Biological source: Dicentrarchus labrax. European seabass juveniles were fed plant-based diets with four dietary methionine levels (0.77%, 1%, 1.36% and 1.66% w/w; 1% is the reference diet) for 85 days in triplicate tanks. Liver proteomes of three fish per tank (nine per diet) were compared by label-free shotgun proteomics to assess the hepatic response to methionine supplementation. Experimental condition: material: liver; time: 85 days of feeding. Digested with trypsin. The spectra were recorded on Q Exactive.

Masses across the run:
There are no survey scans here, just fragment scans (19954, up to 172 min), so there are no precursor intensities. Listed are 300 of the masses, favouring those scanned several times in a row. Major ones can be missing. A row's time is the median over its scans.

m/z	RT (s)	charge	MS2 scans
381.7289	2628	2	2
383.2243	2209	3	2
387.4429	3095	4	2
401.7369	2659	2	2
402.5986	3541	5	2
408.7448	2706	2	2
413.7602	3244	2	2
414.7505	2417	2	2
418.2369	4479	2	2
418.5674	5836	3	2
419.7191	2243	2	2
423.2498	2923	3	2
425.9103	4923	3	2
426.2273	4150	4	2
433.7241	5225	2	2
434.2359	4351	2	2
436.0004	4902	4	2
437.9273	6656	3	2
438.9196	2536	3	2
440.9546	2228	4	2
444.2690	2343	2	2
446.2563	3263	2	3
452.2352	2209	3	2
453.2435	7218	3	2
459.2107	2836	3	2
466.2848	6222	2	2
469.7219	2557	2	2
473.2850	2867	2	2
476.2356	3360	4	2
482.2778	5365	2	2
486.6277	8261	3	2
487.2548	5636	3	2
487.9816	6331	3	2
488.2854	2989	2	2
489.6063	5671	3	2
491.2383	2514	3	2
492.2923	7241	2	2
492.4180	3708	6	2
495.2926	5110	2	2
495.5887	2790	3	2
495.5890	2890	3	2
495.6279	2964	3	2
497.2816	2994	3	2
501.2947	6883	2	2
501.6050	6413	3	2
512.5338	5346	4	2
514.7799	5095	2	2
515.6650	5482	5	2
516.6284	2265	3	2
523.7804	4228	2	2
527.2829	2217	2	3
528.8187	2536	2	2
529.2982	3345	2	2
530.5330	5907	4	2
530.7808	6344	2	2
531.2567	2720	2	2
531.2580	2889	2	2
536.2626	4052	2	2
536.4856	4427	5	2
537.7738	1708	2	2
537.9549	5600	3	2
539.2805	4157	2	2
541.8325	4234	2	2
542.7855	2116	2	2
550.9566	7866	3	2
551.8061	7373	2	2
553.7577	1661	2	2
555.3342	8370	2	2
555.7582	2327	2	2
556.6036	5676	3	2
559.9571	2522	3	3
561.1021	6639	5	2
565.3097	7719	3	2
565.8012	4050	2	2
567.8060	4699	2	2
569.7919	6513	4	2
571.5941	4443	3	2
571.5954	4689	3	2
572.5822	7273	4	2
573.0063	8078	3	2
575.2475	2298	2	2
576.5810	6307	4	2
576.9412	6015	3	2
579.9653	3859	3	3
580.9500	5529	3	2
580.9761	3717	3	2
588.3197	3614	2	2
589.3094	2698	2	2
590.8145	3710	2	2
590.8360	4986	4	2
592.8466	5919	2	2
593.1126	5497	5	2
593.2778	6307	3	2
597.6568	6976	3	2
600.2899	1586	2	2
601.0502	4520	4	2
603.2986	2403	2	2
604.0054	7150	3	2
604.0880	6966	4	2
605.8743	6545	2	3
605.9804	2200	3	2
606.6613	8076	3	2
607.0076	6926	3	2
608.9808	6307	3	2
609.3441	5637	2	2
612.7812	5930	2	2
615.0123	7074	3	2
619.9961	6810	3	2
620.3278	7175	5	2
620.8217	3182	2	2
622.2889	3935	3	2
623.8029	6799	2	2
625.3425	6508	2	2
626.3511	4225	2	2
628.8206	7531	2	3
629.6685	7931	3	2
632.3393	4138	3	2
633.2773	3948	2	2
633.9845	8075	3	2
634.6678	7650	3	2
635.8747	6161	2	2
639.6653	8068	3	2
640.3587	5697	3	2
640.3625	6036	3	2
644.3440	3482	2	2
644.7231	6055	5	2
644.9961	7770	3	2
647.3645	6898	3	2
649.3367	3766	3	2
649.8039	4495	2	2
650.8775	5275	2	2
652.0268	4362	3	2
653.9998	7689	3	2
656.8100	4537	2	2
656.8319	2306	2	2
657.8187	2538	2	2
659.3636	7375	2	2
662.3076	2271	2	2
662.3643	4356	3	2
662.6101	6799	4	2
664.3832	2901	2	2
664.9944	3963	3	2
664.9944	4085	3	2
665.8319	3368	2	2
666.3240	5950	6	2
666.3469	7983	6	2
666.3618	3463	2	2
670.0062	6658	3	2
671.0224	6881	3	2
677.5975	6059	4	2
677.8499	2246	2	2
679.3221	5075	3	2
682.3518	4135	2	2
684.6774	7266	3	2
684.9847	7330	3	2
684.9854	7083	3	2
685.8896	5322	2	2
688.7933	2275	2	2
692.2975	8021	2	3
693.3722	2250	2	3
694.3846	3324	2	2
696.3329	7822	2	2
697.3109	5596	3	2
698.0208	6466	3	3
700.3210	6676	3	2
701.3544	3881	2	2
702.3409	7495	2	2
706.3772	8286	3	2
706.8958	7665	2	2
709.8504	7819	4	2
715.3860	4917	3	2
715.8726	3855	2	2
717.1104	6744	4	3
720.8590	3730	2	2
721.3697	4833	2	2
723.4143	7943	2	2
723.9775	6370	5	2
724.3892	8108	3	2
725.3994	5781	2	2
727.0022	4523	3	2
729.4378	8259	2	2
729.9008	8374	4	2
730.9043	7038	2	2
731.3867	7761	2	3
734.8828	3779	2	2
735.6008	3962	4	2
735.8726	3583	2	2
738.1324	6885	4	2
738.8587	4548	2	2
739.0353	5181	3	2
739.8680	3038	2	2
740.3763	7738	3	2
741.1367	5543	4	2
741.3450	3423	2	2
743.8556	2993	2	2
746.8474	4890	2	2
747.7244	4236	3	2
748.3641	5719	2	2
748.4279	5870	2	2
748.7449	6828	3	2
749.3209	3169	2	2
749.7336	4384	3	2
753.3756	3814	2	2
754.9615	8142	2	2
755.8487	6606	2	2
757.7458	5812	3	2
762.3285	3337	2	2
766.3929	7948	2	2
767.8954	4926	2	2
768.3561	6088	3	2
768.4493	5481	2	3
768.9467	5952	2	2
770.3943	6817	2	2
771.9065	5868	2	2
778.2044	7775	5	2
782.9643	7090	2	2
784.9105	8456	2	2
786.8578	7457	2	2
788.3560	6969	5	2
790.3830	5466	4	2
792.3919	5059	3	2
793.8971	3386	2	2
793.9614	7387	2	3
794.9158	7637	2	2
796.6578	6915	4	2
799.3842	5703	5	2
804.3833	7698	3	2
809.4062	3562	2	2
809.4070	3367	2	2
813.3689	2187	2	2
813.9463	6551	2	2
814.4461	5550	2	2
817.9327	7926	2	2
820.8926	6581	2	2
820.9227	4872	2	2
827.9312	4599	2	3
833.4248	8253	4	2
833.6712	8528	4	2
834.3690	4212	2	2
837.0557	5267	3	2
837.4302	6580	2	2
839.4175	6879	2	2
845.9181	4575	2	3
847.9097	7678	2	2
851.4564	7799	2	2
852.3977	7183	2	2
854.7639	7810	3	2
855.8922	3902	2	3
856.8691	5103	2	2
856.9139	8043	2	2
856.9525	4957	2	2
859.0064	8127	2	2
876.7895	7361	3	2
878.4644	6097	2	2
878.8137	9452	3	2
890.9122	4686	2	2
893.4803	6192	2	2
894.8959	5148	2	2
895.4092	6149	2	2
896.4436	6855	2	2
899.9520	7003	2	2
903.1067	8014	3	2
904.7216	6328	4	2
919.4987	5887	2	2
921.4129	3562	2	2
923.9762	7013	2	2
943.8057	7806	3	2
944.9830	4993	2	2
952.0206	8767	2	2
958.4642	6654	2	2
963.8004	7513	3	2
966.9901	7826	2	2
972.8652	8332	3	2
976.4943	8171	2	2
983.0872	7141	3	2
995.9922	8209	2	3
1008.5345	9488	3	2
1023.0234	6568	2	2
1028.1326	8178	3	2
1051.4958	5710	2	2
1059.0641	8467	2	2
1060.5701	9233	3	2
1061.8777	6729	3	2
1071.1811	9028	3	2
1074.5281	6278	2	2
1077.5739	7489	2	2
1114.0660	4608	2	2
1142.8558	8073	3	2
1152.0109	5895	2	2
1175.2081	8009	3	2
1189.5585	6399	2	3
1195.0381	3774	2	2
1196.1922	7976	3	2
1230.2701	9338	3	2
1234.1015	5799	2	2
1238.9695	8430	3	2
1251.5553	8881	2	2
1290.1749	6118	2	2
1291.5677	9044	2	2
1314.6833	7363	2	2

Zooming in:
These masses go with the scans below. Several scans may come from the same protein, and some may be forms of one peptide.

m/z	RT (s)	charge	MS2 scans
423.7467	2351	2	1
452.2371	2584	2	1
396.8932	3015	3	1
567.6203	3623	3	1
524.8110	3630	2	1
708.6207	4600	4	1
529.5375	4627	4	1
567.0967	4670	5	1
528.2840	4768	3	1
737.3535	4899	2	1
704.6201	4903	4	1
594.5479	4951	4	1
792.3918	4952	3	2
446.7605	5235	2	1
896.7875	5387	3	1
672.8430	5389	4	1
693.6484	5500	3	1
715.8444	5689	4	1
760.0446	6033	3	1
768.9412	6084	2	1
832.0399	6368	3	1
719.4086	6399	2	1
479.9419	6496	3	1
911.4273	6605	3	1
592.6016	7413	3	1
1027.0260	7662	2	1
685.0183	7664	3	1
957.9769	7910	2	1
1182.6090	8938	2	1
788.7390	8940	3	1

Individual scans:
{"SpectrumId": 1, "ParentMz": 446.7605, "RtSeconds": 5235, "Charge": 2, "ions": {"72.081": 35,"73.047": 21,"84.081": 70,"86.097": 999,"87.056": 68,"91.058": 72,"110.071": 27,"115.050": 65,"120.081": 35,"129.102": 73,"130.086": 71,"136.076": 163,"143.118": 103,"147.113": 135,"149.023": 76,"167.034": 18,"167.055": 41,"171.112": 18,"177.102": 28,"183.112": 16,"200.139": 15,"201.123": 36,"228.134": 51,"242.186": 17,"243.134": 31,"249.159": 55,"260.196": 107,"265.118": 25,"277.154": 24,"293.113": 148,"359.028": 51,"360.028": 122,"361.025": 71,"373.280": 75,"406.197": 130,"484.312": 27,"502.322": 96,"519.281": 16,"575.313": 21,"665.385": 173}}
Identified fragments:
84.08,immonium K-NH3
86.10,immonium L/I
87.06,a2+
115.05,b2+
129.10,y1-H2O+
130.09,y1-NH3+
136.08,immonium Y
143.12,int GL-CO
147.11,y1+
171.11,int GL
200.14,a3+
228.13,b3+
242.19,y2-H2O+
243.13,int EL
249.16,int LY-CO
260.20,y2+
265.12,int YE-CO
277.15,int LY
293.11,int YE
373.28,y3+
406.20,int LYE
484.31,y4-H2O+
502.32,y4+
519.28,int LYEL
665.39,y5+
Best match: GGLYELLK [very strong]

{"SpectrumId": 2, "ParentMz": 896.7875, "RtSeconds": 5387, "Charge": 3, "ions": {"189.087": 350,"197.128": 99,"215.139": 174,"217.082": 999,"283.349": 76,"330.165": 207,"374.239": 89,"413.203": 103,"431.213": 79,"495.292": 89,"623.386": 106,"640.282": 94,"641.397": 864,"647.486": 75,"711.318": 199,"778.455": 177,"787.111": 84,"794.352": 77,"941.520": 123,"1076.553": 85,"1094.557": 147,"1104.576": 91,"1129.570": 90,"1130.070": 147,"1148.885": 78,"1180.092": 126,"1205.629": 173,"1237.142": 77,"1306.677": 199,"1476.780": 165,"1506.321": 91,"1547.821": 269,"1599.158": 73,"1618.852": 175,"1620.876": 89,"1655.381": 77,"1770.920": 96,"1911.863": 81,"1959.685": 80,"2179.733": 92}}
Identified fragments:
189.09,a2+
197.13,int LT-H2O
215.14,int LT
217.08,b2+
330.17,b3+
374.24,y3+
413.20,b4-H2O+
431.21,b4+
495.29,int PGINL
641.40,y6+
778.46,y7+
941.52,y8+
1104.58,y9+
1129.57,y21++
1130.07,y21++ isotope
1180.09,y22++
1205.63,y10+
1306.68,y11+
1476.78,y13+
1547.82,y14+
1618.85,y15+
Best match: SELTAGSTWHAAGLTTYYHPGINLK [very strong]

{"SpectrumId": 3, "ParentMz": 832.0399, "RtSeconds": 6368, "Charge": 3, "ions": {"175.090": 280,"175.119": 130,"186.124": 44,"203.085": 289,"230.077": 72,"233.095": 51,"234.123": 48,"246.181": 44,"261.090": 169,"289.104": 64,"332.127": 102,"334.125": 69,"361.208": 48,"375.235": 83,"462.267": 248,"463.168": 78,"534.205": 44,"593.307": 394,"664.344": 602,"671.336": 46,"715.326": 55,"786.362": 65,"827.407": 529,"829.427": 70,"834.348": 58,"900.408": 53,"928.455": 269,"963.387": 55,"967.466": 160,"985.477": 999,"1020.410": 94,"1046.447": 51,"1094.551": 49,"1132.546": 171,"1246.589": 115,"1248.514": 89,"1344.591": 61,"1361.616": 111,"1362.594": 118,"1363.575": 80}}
Identified fragments:
175.09,a2+
175.12,y1+
186.12,int GK
203.09,b2+
230.08,int DN
233.10,int ME-CO
261.09,int ME
332.13,int MEA
334.13,b3+
375.24,y3+
462.27,y4+
463.17,b4+
534.21,b5+
593.31,y5+
664.34,y6+
827.41,y7+
834.35,b8+
928.46,y8+
963.39,b9+
967.47,y9-H2O+
985.48,y9+
1020.41,b10+
1132.55,y10+
1246.59,y11+
1248.51,b12+
1344.59,y12-NH3+
1361.62,y12+
Best match: AMMEAGKDEGIDNFGTYAMSSLR [very strong]

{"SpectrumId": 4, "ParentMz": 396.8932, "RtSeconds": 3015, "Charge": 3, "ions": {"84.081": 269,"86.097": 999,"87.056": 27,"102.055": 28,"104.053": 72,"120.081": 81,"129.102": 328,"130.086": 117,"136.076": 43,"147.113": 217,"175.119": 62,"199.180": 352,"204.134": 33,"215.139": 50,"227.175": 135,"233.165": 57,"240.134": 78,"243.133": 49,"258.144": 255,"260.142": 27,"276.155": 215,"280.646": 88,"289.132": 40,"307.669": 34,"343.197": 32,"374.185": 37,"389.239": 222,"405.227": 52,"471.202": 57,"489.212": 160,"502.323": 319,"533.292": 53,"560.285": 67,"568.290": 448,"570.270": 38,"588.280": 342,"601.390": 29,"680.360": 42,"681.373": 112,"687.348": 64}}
Identified fragments:
84.08,immonium K-NH3
86.10,immonium L/I
87.06,a2+
102.06,immonium E
104.05,immonium M
129.10,y1-H2O+
130.09,y1-NH3+
147.11,y1+
199.18,int LL-CO
215.14,int LE-CO
227.18,int LL
243.13,int LE
258.14,y2-H2O+
260.14,int MK
276.16,y2+
343.20,int KDV
374.19,b4+
389.24,y3+
471.20,b5-H2O+
489.21,b5+
502.32,y4+
560.29,a6+
570.27,b6-H2O+
588.28,b6+
601.39,y5+
687.35,b7+
Best match: GGMKDVVLLEK [very strong]

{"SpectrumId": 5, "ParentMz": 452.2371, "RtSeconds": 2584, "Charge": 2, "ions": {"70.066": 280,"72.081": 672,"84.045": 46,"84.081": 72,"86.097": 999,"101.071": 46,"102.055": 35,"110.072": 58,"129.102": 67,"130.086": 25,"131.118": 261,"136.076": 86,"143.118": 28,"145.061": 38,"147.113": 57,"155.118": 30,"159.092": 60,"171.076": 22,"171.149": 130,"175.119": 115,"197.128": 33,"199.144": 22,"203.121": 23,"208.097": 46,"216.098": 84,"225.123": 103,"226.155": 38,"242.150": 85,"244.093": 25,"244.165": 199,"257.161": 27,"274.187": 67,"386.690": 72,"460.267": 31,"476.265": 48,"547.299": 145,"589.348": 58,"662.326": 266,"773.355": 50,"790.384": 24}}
Identified fragments:
72.08,immonium V
84.05,immonium Q-NH3
86.10,immonium L/I
101.07,immonium Q
159.09,immonium W
175.12,y1+
216.10,int QD-CO
225.12,b2-NH3+
242.15,b2+
244.09,int QD
257.16,y2-NH3+
274.19,y2+
386.69,y6-H2O++
460.27,y3+
547.30,y4+
662.33,y5+
773.36,y6-NH3+
790.38,y6+
Best match: LQDSWVR [very strong]

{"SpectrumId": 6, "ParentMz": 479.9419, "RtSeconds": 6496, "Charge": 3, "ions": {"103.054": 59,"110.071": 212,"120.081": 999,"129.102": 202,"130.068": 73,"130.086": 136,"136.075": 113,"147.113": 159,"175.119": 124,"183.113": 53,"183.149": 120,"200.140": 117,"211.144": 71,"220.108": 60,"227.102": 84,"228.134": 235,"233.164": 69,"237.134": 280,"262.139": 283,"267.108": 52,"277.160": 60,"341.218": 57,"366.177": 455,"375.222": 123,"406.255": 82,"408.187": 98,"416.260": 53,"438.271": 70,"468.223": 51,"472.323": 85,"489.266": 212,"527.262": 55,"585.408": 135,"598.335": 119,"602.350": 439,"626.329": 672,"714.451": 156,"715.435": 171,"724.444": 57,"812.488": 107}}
Identified fragments:
110.07,immonium H
120.08,immonium F
129.10,y1-H2O+
130.09,y1-NH3+
147.11,y1+
183.15,int PL-CO
200.14,int LN-CO
211.14,int PL
228.13,int LN
237.13,b2+
262.14,y2+
267.11,int HE
341.22,int LLN
366.18,b3+
375.22,y3+
438.27,int PLLN
489.27,y4+
527.26,int HELF
598.34,a5+
602.35,y5+
626.33,b5+
715.44,y6+
812.49,y7+
Best match: VHELFPLLNIDK [very strong]

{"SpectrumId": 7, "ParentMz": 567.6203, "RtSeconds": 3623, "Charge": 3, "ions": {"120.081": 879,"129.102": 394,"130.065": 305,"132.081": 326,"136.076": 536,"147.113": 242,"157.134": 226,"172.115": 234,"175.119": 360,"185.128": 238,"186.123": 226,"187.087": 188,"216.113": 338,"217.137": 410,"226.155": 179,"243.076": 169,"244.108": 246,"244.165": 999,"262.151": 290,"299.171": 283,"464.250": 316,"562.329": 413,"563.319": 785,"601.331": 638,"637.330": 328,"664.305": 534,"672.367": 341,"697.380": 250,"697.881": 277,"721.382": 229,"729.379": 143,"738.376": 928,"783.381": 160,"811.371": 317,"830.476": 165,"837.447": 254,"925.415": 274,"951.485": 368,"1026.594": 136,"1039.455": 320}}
Identified fragments:
120.08,immonium F
129.10,y1-H2O+
136.08,immonium Y
147.11,y1+
226.16,y2-H2O+
244.17,y2+
464.25,y4+
563.32,y5+
664.31,b6+
783.38,a7+
811.37,b7+
925.42,b8+
1039.46,b9+
Best match: ARESYGFNNVVGYPK [very strong]
Likely co-fragmented peptide: LANVTAIYDR, 2+, precursor 568.31. Ions: y1+ 175.12, b2+ 185.13, b3+ 299.17, y5+ 637.33, y6+ 738.38, y7+ 837.45, y8+ 951.49

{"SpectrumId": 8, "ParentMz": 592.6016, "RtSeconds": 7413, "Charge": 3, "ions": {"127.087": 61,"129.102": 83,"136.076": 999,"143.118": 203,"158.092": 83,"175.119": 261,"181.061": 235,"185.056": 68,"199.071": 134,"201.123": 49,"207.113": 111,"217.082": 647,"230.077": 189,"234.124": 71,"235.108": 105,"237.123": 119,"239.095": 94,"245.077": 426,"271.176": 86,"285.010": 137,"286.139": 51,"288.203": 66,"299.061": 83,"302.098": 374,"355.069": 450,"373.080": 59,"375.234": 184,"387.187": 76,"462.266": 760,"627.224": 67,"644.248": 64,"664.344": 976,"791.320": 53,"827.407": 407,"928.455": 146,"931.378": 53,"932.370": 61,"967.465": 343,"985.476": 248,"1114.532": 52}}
Compared with scan 3, this peptide measures about 718.31 Da lighter. The peaks in common include that scan's y1+, y3+, y4+, y6+, y7+, y8+ and y9+. Moved by the same mass: that scan's b9+ to 245.08 (b2+ here), b10+ to 302.10 (b3+ here).
Identified fragments:
136.08,immonium Y
158.09,y1-NH3+
175.12,y1+
201.12,int SL
207.11,int YA-CO
217.08,a2+
230.08,int DN
235.11,int YA
245.08,b2+
271.18,y2-NH3+
286.14,int GID
288.20,y2+
302.10,b3+
375.23,y3+
462.27,y4+
627.22,b6-NH3+
644.25,b6+
664.34,y6+
791.32,b7+
827.41,y7+
928.46,y8+
931.38,b9-H2O+
932.37,b9-NH3+
967.47,y9-H2O+
985.48,y9+
1114.53,y10-H2O+
Best match: DEGIDNFGTYAMSSLR [very strong]

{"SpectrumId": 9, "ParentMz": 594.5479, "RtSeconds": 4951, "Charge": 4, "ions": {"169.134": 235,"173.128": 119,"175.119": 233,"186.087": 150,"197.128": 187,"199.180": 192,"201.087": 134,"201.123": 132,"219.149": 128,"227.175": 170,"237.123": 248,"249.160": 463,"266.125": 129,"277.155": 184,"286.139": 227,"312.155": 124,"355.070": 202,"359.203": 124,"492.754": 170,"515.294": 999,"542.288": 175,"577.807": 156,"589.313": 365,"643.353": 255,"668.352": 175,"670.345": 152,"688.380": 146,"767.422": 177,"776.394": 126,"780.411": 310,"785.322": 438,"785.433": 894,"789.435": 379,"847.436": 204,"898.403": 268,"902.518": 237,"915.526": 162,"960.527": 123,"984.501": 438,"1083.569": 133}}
Identified fragments:
175.12,y1+
249.16,a2+
277.16,b2+
492.75,y9++
515.29,y5+
542.29,y10++
577.81,y11++
643.35,y6+
670.35,y13++
776.39,y15-H2O++
780.41,y7+
984.50,y9+
1083.57,y10+
Best match: LYESLEAETGQAVGFHQPGSVR [strong]

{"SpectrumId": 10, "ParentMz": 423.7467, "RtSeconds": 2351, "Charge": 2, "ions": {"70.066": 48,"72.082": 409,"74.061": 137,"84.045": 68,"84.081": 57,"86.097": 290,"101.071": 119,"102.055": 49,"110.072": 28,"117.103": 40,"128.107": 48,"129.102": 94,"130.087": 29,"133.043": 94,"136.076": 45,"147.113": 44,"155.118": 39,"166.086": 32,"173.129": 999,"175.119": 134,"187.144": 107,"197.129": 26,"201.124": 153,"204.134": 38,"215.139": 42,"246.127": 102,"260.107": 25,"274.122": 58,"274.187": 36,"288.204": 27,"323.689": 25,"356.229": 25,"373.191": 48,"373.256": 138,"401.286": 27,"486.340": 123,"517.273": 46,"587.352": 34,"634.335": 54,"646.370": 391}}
Identified fragments:
72.08,immonium V
74.06,a1+
86.10,immonium L/I
133.04,immonium C(cam)
173.13,a2+
175.12,y1+
201.12,b2+
246.13,int C[Carbamidomethyl]I-CO
260.11,int VC[Carbamidomethyl]
274.12,int C[Carbamidomethyl]I
274.19,y2+
323.69,y5++
356.23,y3-NH3+
373.19,int VC[Carbamidomethyl]I
373.26,y3+
486.34,y4+
646.37,y5+
Best match: TVC[Carbamidomethyl]IVVR [very strong]

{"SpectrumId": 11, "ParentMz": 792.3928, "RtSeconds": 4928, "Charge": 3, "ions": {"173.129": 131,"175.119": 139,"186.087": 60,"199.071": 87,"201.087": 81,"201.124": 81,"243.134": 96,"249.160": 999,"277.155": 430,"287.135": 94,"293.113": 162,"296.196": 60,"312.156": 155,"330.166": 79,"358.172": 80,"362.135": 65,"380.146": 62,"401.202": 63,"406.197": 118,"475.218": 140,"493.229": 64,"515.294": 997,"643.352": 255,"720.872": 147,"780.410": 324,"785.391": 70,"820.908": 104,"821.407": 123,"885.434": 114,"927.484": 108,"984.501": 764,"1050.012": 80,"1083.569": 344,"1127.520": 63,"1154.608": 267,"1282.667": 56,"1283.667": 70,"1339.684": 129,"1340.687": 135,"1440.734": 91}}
Same neutral mass as scan 9, in a different charge state and at about the same time. The peaks in common include scan 9's b2+, y1+, y5+, y6+, y7+, y9+ and y10+.
Identified fragments:
173.13,int SL-CO
175.12,y1+
186.09,int GQ
201.09,int EA
201.12,int SL
243.13,int LE
249.16,a2+
277.16,b2+
287.14,int TGQ
293.11,int YE
312.16,int ESL-H2O
330.17,int ESL
358.17,int TGQA
362.14,int YES-H2O
380.15,int YES
401.20,int SLEA
406.20,b3+
475.22,b4-H2O+
493.23,b4+
515.29,y5+
643.35,y6+
720.87,y14++
780.41,y7+
785.39,y15++
820.91,y16++
821.41,y16++ isotope
885.43,y17++
927.48,y8+
984.50,y9+
1050.01,y20++
1083.57,y10+
1154.61,y11+
1282.67,y12+
1283.67,y12+ isotope
1339.68,y13+
1340.69,y13+ isotope
1440.73,y14+
Best match: LYESLEAETGQAVGFHQPGSVR [very strong]

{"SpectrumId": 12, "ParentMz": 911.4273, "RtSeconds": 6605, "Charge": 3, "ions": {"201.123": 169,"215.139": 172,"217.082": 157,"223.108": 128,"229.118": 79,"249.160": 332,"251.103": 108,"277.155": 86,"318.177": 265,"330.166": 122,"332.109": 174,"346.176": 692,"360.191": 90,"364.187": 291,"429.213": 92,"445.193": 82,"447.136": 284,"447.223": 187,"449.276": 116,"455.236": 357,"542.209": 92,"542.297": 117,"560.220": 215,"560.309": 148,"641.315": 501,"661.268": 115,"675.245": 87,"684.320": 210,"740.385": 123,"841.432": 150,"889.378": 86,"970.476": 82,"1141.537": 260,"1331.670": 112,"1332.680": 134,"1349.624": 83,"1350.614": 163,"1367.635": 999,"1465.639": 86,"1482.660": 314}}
Identified fragments:
201.12,b2+
215.14,int IT
217.08,int DT
223.11,int SY-CO
229.12,int LD
249.16,int YI-CO
251.10,int SY
277.16,int YI
318.18,y3+
330.17,int TLD
332.11,int DTD
346.18,b3-H2O+
364.19,b3+
445.19,int LDTD
447.14,int DTDD
455.24,y4+
560.31,b5-H2O+
641.32,y5+
684.32,y12++
740.39,y6+
841.43,y7+
970.48,y8+
1141.54,y10+
1349.62,y12-H2O+
1350.61,y12-NH3+
1367.64,y12+
1465.64,y13-NH3+
1482.66,y13+
Best match: LSYITLDTDDIDPEGNETVWHNGK [strong]

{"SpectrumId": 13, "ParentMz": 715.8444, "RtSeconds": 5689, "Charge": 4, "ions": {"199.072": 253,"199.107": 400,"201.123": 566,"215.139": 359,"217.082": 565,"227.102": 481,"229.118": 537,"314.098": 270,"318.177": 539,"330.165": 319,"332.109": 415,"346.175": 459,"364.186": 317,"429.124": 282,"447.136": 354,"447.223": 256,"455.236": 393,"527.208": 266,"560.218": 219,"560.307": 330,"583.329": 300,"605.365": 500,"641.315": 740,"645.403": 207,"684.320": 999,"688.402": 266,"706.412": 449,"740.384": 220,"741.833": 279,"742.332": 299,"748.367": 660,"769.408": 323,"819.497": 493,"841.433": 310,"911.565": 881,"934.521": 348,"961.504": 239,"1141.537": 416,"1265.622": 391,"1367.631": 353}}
Compared with scan 12, the neutral mass is about 128.09 Da heavier. Shared peaks include scan 12's y3+, y4+, y5+, y6+, y7+, y10+, y12+ and y12++.
Identified fragments:
199.07,int DT-H2O
199.11,int PE-CO
201.12,int LS
215.14,int IT
217.08,int DT
227.10,int PE
229.12,int LD
314.10,int DTD-H2O
318.18,y3+
330.17,int TLD
332.11,int DTD
346.18,int LSY-H2O
364.19,int LSY
447.14,int DTDD
455.24,y4+
527.21,int PEGNE
605.37,b5+
641.32,y5+
684.32,y12++
688.40,b6-H2O+
706.41,b6+
740.38,y6+
741.83,y13++
742.33,y13++ isotope
819.50,b7+
841.43,y7+
934.52,b8+
1141.54,y10+
1265.62,b11+
1367.63,y12+
Best match: KLSYITLDTDDIDPEGNETVWHNGK [very strong]

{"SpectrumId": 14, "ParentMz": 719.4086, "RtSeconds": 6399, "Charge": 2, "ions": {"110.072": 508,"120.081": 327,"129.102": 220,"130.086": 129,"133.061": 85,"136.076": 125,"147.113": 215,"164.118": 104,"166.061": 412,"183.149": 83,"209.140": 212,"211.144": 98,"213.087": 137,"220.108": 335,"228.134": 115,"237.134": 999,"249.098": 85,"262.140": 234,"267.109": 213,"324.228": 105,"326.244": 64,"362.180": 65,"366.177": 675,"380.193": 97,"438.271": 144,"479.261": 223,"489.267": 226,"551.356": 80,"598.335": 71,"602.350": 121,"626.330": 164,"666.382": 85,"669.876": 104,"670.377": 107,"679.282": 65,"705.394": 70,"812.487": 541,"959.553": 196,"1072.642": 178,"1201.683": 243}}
The same neutral mass as scan 6, in a different charge state, but 2 min earlier. Recurring here: that scan's b2+, b3+, b5+, y1+, y2+, y4+, y5+ and y7+.
Identified fragments:
110.07,immonium H
120.08,immonium F
129.10,y1-H2O+
130.09,y1-NH3+
147.11,y1+
183.15,int PL-CO
209.14,a2+
211.14,int PL
228.13,int LN
237.13,b2+
249.10,int HE-H2O
262.14,y2+
267.11,int HE
324.23,int PLL
362.18,int HEL-H2O
366.18,b3+
380.19,int HEL
438.27,int PLLN
479.26,b4+
489.27,y4+
551.36,int PLLNI
598.34,a5+
602.35,y5+
626.33,b5+
666.38,int PLLNID
669.88,y11++
670.38,y11++ isotope
812.49,y7+
959.55,y8+
1072.64,y9+
1201.68,y10+
Best match: VHELFPLLNIDK [very strong]

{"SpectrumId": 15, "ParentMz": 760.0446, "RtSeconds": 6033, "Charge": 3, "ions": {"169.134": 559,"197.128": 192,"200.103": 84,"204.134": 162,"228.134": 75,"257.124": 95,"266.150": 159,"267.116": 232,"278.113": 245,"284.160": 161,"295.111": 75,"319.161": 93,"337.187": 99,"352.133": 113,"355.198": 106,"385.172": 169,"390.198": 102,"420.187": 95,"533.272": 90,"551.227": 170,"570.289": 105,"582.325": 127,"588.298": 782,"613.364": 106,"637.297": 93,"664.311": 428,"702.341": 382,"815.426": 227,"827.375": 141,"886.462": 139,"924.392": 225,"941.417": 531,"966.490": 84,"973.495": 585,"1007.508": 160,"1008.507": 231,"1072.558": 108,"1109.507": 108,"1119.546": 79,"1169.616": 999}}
Identified fragments:
169.13,int PV-CO
197.13,int PV
200.10,int AQ
204.13,y2+
228.13,int LN
257.12,int GAQ
266.15,int PAP
267.12,a2+
278.11,int YN
284.16,int PVS
295.11,b2+
319.16,y3+
352.13,b3+
355.20,int APVS
385.17,int PTAD
390.20,y4+
420.19,int YGAQ
551.23,b5+
570.29,y6-H2O+
582.33,int PVSALN
588.30,y6+
664.31,b6+
702.34,y7+
815.43,y8+
827.38,b7+
886.46,y9+
924.39,b8-NH3+
941.42,b8+
973.50,y10+
1072.56,y11+
1109.51,b10+
1169.62,y12+
Best match: MYGAQIYNPAPVSALNPTADGK [very strong]

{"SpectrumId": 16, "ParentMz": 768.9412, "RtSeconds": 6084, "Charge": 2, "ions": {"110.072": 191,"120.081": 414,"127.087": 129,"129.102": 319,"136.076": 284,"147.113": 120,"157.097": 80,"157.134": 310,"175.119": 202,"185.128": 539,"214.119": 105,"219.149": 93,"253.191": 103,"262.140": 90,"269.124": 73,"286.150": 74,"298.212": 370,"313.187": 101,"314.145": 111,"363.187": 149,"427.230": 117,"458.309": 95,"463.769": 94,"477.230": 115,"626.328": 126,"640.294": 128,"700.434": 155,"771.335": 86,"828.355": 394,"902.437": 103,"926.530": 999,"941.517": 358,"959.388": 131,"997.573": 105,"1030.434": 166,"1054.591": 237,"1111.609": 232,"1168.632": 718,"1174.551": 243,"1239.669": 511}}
Identified fragments:
157.13,a2+
175.12,y1+
185.13,b2+
298.21,b3+
458.31,y4+
463.77,y8++
700.43,y6+
926.53,y8+
997.57,y9+
1054.59,y10+
1111.61,y11+
1168.63,y12+
1239.67,y13+
Best match: ALIAGGGAPEIELAVR [very strong]
Likely co-fragmented peptide: FVIHEFEGTGGVAMGMYNTDK, 3+, precursor 768.35. Ions: y1+ 147.11, y2+ 262.14, y3+ 363.19, y4+ 477.23, b5+ 626.33, y5+ 640.29, y6+ 771.34, y7+ 828.36, b7+ 902.44, y9+ 1030.43, b11+ 1174.55

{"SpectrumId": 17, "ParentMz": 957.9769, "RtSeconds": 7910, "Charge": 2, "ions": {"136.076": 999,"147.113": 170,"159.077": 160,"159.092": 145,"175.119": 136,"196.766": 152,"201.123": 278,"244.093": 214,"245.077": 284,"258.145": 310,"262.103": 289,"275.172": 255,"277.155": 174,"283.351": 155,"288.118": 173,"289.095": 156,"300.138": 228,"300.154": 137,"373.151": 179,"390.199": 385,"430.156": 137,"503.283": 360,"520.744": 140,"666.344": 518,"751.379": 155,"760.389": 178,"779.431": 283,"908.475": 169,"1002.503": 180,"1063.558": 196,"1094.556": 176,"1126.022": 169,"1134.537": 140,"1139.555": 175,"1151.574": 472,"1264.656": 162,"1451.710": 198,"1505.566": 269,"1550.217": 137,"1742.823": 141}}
Identified fragments:
136.08,immonium Y
147.11,y1+
159.08,int TG
159.09,immonium W
201.12,b2+
244.09,int DQ
258.15,y2-NH3+
275.17,y2+
277.16,int LY
288.12,int TGE
300.15,int GEL
373.15,int GWE
390.20,y3+
503.28,y4+
666.34,y5+
779.43,y6+
908.48,y7+
1094.56,y8+
1134.54,y9-NH3+
1151.57,y9+
1264.66,y10+
Best match: ISYTGELGWELYIDQK [very strong]

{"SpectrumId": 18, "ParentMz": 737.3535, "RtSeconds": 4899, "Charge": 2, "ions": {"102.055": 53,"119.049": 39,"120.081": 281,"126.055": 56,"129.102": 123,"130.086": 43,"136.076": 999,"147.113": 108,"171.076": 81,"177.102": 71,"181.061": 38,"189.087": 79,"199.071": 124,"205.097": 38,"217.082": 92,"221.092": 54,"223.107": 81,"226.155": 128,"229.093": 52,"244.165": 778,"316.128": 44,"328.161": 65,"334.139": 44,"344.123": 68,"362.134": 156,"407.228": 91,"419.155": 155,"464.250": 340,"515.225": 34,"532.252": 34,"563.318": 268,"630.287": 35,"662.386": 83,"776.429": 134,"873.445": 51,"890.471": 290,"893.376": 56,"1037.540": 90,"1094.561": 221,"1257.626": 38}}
Against scan 7, the neutral mass is about 227.15 Da lighter. The peaks in common include that scan's y1+, y2+, y4+ and y5+.
Identified fragments:
102.06,a1+
120.08,immonium F
129.10,y1-H2O+
130.09,y1-NH3+
136.08,immonium Y
147.11,y1+
177.10,int GF-CO
189.09,a2+
199.07,b2-H2O+
205.10,int GF
217.08,b2+
221.09,int YG
226.16,y2-H2O+
229.09,int NN
244.17,y2+
328.16,int NNV
362.13,b3-H2O+
407.23,y3+
419.16,b4-H2O+
464.25,y4+
563.32,y5+
662.39,y6+
776.43,y7+
873.45,y8-NH3+
890.47,y8+
893.38,b8-H2O+
1037.54,y9+
1094.56,y10+
1257.63,y11+
Best match: ESYGFNNVVGYPK [very strong]

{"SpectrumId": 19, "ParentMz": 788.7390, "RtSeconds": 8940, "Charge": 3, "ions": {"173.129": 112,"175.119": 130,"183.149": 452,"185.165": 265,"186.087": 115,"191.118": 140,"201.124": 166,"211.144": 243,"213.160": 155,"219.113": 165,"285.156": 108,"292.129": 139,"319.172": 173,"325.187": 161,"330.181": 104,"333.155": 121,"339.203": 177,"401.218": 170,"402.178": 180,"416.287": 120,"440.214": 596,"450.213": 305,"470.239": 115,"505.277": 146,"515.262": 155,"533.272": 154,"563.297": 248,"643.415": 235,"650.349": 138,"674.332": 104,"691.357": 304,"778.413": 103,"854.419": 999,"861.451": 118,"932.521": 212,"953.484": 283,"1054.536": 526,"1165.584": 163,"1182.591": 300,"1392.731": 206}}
Identified fragments:
173.13,int SL-CO
175.12,y1+
183.15,int LP-CO
186.09,int AN
191.12,a2+
201.12,int SL
211.14,int LP
219.11,b2+
292.13,int YQ
319.17,y3+
325.19,int PIN
333.16,b3+
339.20,int PLQ
402.18,b4-H2O+
440.21,int PIND
450.21,y4+
505.28,a5+
515.26,b5-H2O+
533.27,b5+
563.30,y5+
650.35,int PINDPL
674.33,y6-NH3+
691.36,y6+
854.42,y7+
953.48,y8+
1054.54,y9+
1165.58,b11-NH3+
1182.59,y10+
1392.73,y12+
Best match: FANSLPINDPLQTVYQLMSGR [very strong]

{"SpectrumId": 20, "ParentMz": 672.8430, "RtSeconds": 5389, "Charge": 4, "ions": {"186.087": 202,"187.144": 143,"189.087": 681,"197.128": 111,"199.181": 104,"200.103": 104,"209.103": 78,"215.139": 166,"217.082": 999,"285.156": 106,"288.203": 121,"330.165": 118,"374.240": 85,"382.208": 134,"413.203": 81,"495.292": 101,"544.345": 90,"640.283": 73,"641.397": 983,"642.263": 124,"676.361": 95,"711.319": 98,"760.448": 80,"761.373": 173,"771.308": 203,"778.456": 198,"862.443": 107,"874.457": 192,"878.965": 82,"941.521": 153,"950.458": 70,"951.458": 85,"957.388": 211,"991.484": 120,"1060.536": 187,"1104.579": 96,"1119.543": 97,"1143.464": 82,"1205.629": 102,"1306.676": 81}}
Same neutral mass as scan 2, in a different charge state and at about the same time. Shared peaks include that scan's b3+, y3+, y6+, y7+, y8+, y9+, y10+ and y11+.
Identified fragments:
187.14,int LT-CO
189.09,a2+
197.13,int LT-H2O
200.10,int AAG
209.10,int HA
215.14,int LT
217.08,b2+
285.16,int GIN
330.17,b3+
374.24,y3+
382.21,int PGIN
413.20,b4-H2O+
495.29,int PGINL
544.35,y5+
641.40,y6+
778.46,y7+
941.52,y8+
1104.58,y9+
1205.63,y10+
1306.68,y11+
Best match: SELTAGSTWHAAGLTTYYHPGINLK [strong]

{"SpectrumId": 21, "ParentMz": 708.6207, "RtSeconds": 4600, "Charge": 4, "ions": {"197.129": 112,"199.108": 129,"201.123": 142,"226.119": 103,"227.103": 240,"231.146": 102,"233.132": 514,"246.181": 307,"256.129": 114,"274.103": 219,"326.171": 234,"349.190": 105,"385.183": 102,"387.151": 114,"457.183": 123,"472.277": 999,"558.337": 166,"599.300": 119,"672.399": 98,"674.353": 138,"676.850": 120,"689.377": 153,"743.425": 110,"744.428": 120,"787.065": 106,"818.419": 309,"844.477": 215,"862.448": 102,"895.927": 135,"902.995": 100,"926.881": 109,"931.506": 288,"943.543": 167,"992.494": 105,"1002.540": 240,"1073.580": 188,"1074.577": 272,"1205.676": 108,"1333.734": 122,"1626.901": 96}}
Identified fragments:
197.13,b2-CH4SO+
233.13,a2+
246.18,y2+
326.17,int VPE
457.18,int GFDH
472.28,y4+
599.30,int PVHHQ
672.40,y6+
743.43,y7+
844.48,y8+
943.54,y9+
1205.68,y11+
1333.73,y12+
Best match: M[Oxidation]IGFDHPTIPVHHQYVVTATVPEVK [strong]

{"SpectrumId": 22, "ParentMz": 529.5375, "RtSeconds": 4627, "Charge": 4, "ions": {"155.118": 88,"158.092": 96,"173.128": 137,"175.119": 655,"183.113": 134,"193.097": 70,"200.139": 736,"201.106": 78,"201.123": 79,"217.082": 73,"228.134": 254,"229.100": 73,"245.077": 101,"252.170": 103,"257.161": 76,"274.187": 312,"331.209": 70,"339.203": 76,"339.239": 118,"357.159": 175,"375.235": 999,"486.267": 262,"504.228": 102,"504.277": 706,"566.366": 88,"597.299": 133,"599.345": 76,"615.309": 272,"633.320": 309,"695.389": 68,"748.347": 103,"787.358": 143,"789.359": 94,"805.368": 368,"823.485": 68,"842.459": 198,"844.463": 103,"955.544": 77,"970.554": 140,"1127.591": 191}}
Identified fragments: none
Best match: no peptide assigned

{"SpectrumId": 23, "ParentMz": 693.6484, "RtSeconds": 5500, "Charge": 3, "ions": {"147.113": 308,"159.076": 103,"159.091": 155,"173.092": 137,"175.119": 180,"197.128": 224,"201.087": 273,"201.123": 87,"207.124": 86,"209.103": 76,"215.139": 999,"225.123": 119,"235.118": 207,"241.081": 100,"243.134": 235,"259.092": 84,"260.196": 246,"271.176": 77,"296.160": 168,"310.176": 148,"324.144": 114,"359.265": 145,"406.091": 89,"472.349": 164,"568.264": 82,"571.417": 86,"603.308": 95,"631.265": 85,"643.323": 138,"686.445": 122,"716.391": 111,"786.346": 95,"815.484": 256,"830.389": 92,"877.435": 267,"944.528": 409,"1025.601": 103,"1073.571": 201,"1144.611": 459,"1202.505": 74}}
Identified fragments:
147.11,y1+
159.08,b2+
159.09,immonium W
310.18,y2+
631.27,b6+
643.32,y4+
877.44,y6+
1202.51,b11+
Best match: ASMGFHAGWEQPHWFYK [strong]

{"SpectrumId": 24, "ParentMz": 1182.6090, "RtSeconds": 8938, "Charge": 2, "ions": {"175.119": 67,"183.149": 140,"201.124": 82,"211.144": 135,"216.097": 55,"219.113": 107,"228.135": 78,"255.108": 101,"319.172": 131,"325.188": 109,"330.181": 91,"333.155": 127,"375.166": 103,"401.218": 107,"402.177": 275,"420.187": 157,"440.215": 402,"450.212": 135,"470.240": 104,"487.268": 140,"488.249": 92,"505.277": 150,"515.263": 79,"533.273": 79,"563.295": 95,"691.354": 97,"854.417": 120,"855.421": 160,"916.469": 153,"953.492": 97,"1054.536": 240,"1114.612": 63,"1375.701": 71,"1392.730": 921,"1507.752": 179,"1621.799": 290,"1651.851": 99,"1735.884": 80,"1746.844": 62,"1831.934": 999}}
Same neutral mass as scan 19, in a different charge state and at about the same time. The peaks in common include that scan's y3+, y4+, y5+, y6+, y7+, y8+, y9+ and y12+.
Identified fragments:
175.12,y1+
183.15,int LP-CO
201.12,int SL
211.14,int LP
219.11,b2+
228.14,int IN
319.17,y3+
325.19,int PIN
333.16,b3+
402.18,b4-H2O+
420.19,b4+
440.22,int PIND
450.21,y4+
505.28,a5+
515.26,b5-H2O+
533.27,b5+
563.30,y5+
691.35,y6+
854.42,y7+
916.47,y16++
953.49,y8+
1054.54,y9+
1375.70,y12-NH3+
1392.73,y12+
1507.75,y13+
1621.80,y14+
1831.93,y16+
Best match: FANSLPINDPLQTVYQLMSGR [very strong]

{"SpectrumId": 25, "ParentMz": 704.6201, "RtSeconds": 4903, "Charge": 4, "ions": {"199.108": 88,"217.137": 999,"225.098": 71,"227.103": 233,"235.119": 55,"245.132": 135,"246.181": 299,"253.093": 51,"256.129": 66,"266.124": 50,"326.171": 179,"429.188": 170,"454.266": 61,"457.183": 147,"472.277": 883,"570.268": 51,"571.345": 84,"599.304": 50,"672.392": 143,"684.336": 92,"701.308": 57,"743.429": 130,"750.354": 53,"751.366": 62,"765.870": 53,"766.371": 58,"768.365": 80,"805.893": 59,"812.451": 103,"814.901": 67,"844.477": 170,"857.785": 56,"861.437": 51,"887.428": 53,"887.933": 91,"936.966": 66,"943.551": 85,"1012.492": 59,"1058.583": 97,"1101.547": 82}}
Against scan 21, this peptide measures about 16.00 Da lighter. The peaks in common include scan 21's y2+, y4+, y6+, y7+, y8+ and y9+.
Identified fragments:
199.11,int PT
217.14,a2+
225.10,int DH-CO
227.10,int PE
235.12,int HP
245.13,b2+
246.18,y2+
253.09,int DH
266.12,int HQ
326.17,int VPE
429.19,int HQY
454.27,y4-H2O+
457.18,int GFDH
472.28,y4+
571.35,y5+
599.30,int PVHHQ
672.39,y6+
701.31,b6+
743.43,y7+
805.89,b14++
844.48,y8+
857.79,y23+++
887.43,b15++
887.93,b15++ isotope
936.97,b16++
943.55,y9+
1012.49,b9+
Best match: MIGFDHPTIPVHHQYVVTATVPEVK [very strong]

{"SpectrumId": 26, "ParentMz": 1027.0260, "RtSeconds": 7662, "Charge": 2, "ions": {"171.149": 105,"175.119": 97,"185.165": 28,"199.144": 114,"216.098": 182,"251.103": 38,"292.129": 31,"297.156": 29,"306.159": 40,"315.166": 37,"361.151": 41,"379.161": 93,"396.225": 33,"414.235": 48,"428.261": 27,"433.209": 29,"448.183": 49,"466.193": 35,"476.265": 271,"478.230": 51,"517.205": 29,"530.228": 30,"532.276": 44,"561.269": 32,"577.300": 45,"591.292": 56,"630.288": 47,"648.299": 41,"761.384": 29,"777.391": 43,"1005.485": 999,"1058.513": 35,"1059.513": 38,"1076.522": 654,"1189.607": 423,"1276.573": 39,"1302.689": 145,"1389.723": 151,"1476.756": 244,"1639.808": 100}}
Identified fragments:
171.15,a2+
175.12,y1+
199.14,b2+
216.10,int SQ
251.10,int YS
292.13,int QY
297.16,int VSQ-H2O
306.16,y2+
315.17,int VSQ
361.15,int SQY-H2O
379.16,int SQY
396.23,b4-H2O+
414.24,b4+
466.19,int SQYS
476.27,y4+
478.23,int VSQY
530.23,int PMSVD
577.30,b5+
591.29,y5+
777.39,y7+
1005.49,y9+
1058.51,y10-H2O+
1059.51,y10-H2O+ isotope
1076.52,y10+
1189.61,y11+
1302.69,y12+
1389.72,y13+
1476.76,y14+
1639.81,y15+
Best match: VVSQYSSLLAPMSVDAVMR [very strong]

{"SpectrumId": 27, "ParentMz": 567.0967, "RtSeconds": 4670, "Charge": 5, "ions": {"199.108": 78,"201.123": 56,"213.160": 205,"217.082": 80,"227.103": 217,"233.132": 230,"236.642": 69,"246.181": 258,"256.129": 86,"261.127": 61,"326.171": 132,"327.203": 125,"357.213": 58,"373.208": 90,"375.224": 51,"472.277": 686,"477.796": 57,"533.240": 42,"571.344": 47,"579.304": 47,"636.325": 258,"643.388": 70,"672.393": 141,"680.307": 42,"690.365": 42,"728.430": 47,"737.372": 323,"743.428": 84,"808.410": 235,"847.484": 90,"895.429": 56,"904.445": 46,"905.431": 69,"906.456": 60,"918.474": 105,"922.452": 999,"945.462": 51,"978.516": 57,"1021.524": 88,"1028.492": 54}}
Same neutral mass as scan 21, in a different charge state. Shared peaks include scan 21's y2+, y4+, y6+ and y7+.
Identified fragments:
233.13,a2+
236.64,y4++
246.18,y2+
261.13,b2+
326.17,int VPE
357.21,y3-H2O+
373.21,int VTAT
375.22,y3+
472.28,y4+
571.34,y5+
672.39,y6+
743.43,y7+
895.43,b15++
1028.49,b9+
Best match: M[Oxidation]IGFDHPTIPVHHQYVVTATVPEVK [strong]
Likely co-fragmented peptide: IVNATGFWAR, 2+, precursor 567.81. Ions: b2+ 213.16, b3+ 327.20, y4+ 579.30, y5+ 636.33, y6+ 737.37, y7+ 808.41, y8+ 922.45, y9+ 1021.52

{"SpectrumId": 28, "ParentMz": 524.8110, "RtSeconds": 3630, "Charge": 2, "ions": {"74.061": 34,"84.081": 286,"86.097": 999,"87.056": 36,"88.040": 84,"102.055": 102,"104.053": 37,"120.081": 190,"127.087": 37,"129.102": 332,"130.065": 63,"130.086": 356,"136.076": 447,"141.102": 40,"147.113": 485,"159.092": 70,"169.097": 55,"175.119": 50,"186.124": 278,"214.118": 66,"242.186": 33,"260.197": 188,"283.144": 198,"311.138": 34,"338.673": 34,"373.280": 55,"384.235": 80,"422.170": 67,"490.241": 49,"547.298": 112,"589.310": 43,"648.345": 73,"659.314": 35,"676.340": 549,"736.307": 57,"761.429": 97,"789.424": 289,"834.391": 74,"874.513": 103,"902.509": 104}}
Relative to scan 1, the neutral mass is about 156.10 Da heavier. The peaks in common include scan 1's y1+, y2+ and y3+. Shifted by that mass: that scan's b3+ to 384.24 (b4+ here).
Identified fragments:
84.08,immonium K-NH3
86.10,immonium L/I
102.06,immonium E
129.10,y1-H2O+
130.09,y1-NH3+
136.08,immonium Y
147.11,y1+
242.19,y2-H2O+
260.20,y2+
338.67,b6++
373.28,y3+
384.24,b4+
547.30,b5+
648.35,a6+
659.31,b6-NH3+
676.34,b6+
761.43,a7+
789.42,b7+
874.51,a8+
902.51,b8+
Best match: RGGLYELLK [very strong]

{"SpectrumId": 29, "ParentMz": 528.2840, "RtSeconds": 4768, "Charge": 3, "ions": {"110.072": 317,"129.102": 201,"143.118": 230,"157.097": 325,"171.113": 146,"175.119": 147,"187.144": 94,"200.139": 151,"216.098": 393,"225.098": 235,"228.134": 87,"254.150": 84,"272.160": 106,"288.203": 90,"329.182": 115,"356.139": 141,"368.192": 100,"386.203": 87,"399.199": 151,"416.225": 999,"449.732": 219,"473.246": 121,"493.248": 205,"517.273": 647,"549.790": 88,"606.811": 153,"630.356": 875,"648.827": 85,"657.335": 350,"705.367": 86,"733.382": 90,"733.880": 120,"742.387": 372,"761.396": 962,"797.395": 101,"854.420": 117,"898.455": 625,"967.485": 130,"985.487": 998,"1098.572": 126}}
Identified fragments:
110.07,immonium H
129.10,a2+
143.12,int GL-CO
157.10,b2+
171.11,int GL
175.12,y1+
200.14,int NI-CO
216.10,int TN
225.10,int SH
228.13,int NI
254.15,int GLT-H2O
272.16,int GLT
329.18,int LTN
356.14,int SHM
386.20,int GLTN
399.20,y4-NH3+
416.23,y4+
449.73,y8++
493.25,y9++
517.27,y5+
549.79,y10++
606.81,y11++
630.36,y6+
648.83,y12-NH3++
657.34,y12++
705.37,y13-NH3++
733.38,y14-H2O++
733.88,y14-NH3++
742.39,y14++
761.40,y7+
898.46,y8+
967.49,y9-H2O+
985.49,y9+
1098.57,y10+
Best match: VGLTNISHMLTPSGR [very strong]

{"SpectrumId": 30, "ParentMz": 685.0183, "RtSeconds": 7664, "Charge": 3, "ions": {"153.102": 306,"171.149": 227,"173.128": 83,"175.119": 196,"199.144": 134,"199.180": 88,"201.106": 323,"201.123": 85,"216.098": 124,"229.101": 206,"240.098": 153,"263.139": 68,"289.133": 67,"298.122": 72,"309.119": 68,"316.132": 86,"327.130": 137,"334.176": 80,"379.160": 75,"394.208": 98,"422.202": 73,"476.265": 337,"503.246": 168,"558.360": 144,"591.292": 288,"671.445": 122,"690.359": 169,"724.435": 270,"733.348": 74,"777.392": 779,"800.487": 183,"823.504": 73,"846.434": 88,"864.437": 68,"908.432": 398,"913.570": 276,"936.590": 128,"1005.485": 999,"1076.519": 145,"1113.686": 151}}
Same neutral mass as scan 26, in a different charge state and at about the same time. Recurring here: that scan's b2+, y1+, y4+, y5+, y7+, y9+ and y10+.
Identified fragments:
171.15,a2+
173.13,int SL-CO
175.12,y1+
199.14,b2+
201.11,int PM-CO
201.12,int SL
216.10,int SQ
229.10,int PM
289.13,y2-NH3+
298.12,int PMS-H2O
316.13,int PMS
379.16,int SQY
476.27,y4+
503.25,y9++
591.29,y5+
690.36,y6+
733.35,b7-H2O+
777.39,y7+
846.43,b8-H2O+
908.43,y8+
1005.49,y9+
1076.52,y10+
Best match: VVSQYSSLLAPMSVDAVMR [very strong]

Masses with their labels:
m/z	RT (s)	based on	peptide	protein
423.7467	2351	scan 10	TVC[Carbamidomethyl]IVVR	cct4
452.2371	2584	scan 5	LQDSWVR	dmgdh
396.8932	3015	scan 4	GGMKDVVLLEK	dmgdh
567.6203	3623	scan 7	ARESYGFNNVVGYPK	dmgdh
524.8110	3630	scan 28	RGGLYELLK	dmgdh
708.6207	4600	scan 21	M[Oxidation]IGFDHPTIPVHHQYVVTATVPEVK	dmgdh
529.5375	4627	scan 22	not assigned	-
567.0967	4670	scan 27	M[Oxidation]IGFDHPTIPVHHQYVVTATVPEVK	dmgdh
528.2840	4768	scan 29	VGLTNISHMLTPSGR	dmgdh
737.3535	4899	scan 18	ESYGFNNVVGYPK	dmgdh
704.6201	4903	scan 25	MIGFDHPTIPVHHQYVVTATVPEVK	dmgdh
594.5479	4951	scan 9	LYESLEAETGQAVGFHQPGSVR	dmgdh
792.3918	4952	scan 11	LYESLEAETGQAVGFHQPGSVR	dmgdh
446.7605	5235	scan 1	GGLYELLK	dmgdh
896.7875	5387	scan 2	SELTAGSTWHAAGLTTYYHPGINLK	dmgdh
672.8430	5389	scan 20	SELTAGSTWHAAGLTTYYHPGINLK	dmgdh
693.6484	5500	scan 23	ASMGFHAGWEQPHWFYK	dmgdh
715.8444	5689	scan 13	KLSYITLDTDDIDPEGNETVWHNGK	dmgdh
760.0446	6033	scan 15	MYGAQIYNPAPVSALNPTADGK	dmgdh
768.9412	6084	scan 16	ALIAGGGAPEIELAVR	cct4
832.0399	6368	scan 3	AMMEAGKDEGIDNFGTYAMSSLR	dmgdh
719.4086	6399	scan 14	VHELFPLLNIDK	dmgdh
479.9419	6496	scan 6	VHELFPLLNIDK	dmgdh
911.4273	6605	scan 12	LSYITLDTDDIDPEGNETVWHNGK	dmgdh
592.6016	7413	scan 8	DEGIDNFGTYAMSSLR	dmgdh
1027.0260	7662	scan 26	VVSQYSSLLAPMSVDAVMR	cct4
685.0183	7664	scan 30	VVSQYSSLLAPMSVDAVMR	cct4
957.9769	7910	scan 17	ISYTGELGWELYIDQK	dmgdh
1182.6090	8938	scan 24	FANSLPINDPLQTVYQLMSGR	sec16a
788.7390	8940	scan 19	FANSLPINDPLQTVYQLMSGR	sec16a

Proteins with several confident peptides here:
- Scans 1, 2, 3, 4, 5, 6, 7, 8, 9, 11, 12, 13, 14, 15, 17, 18, 20, 21, 23, 25, 27, 28 and 29: 18 peptides of Dimethylglycine dehydrogenase, mitochondrial (dmgdh, A0A8C4DC00). These scans cover residues 76-111, 120-141, 174-185, 213-234, 263-287, 325-331, 450-464, 476-484, 487-503, 567-581, 679-694, 702-724 and 776-800 of its 870 residues.
- Scans 10, 16, 26 and 30: 3 peptides of T-complex protein 1 subunit delta (cct4, A0A8C4GZ95). These scans cover residues 174-192, 384-390 and 419-434 of its 538 residues.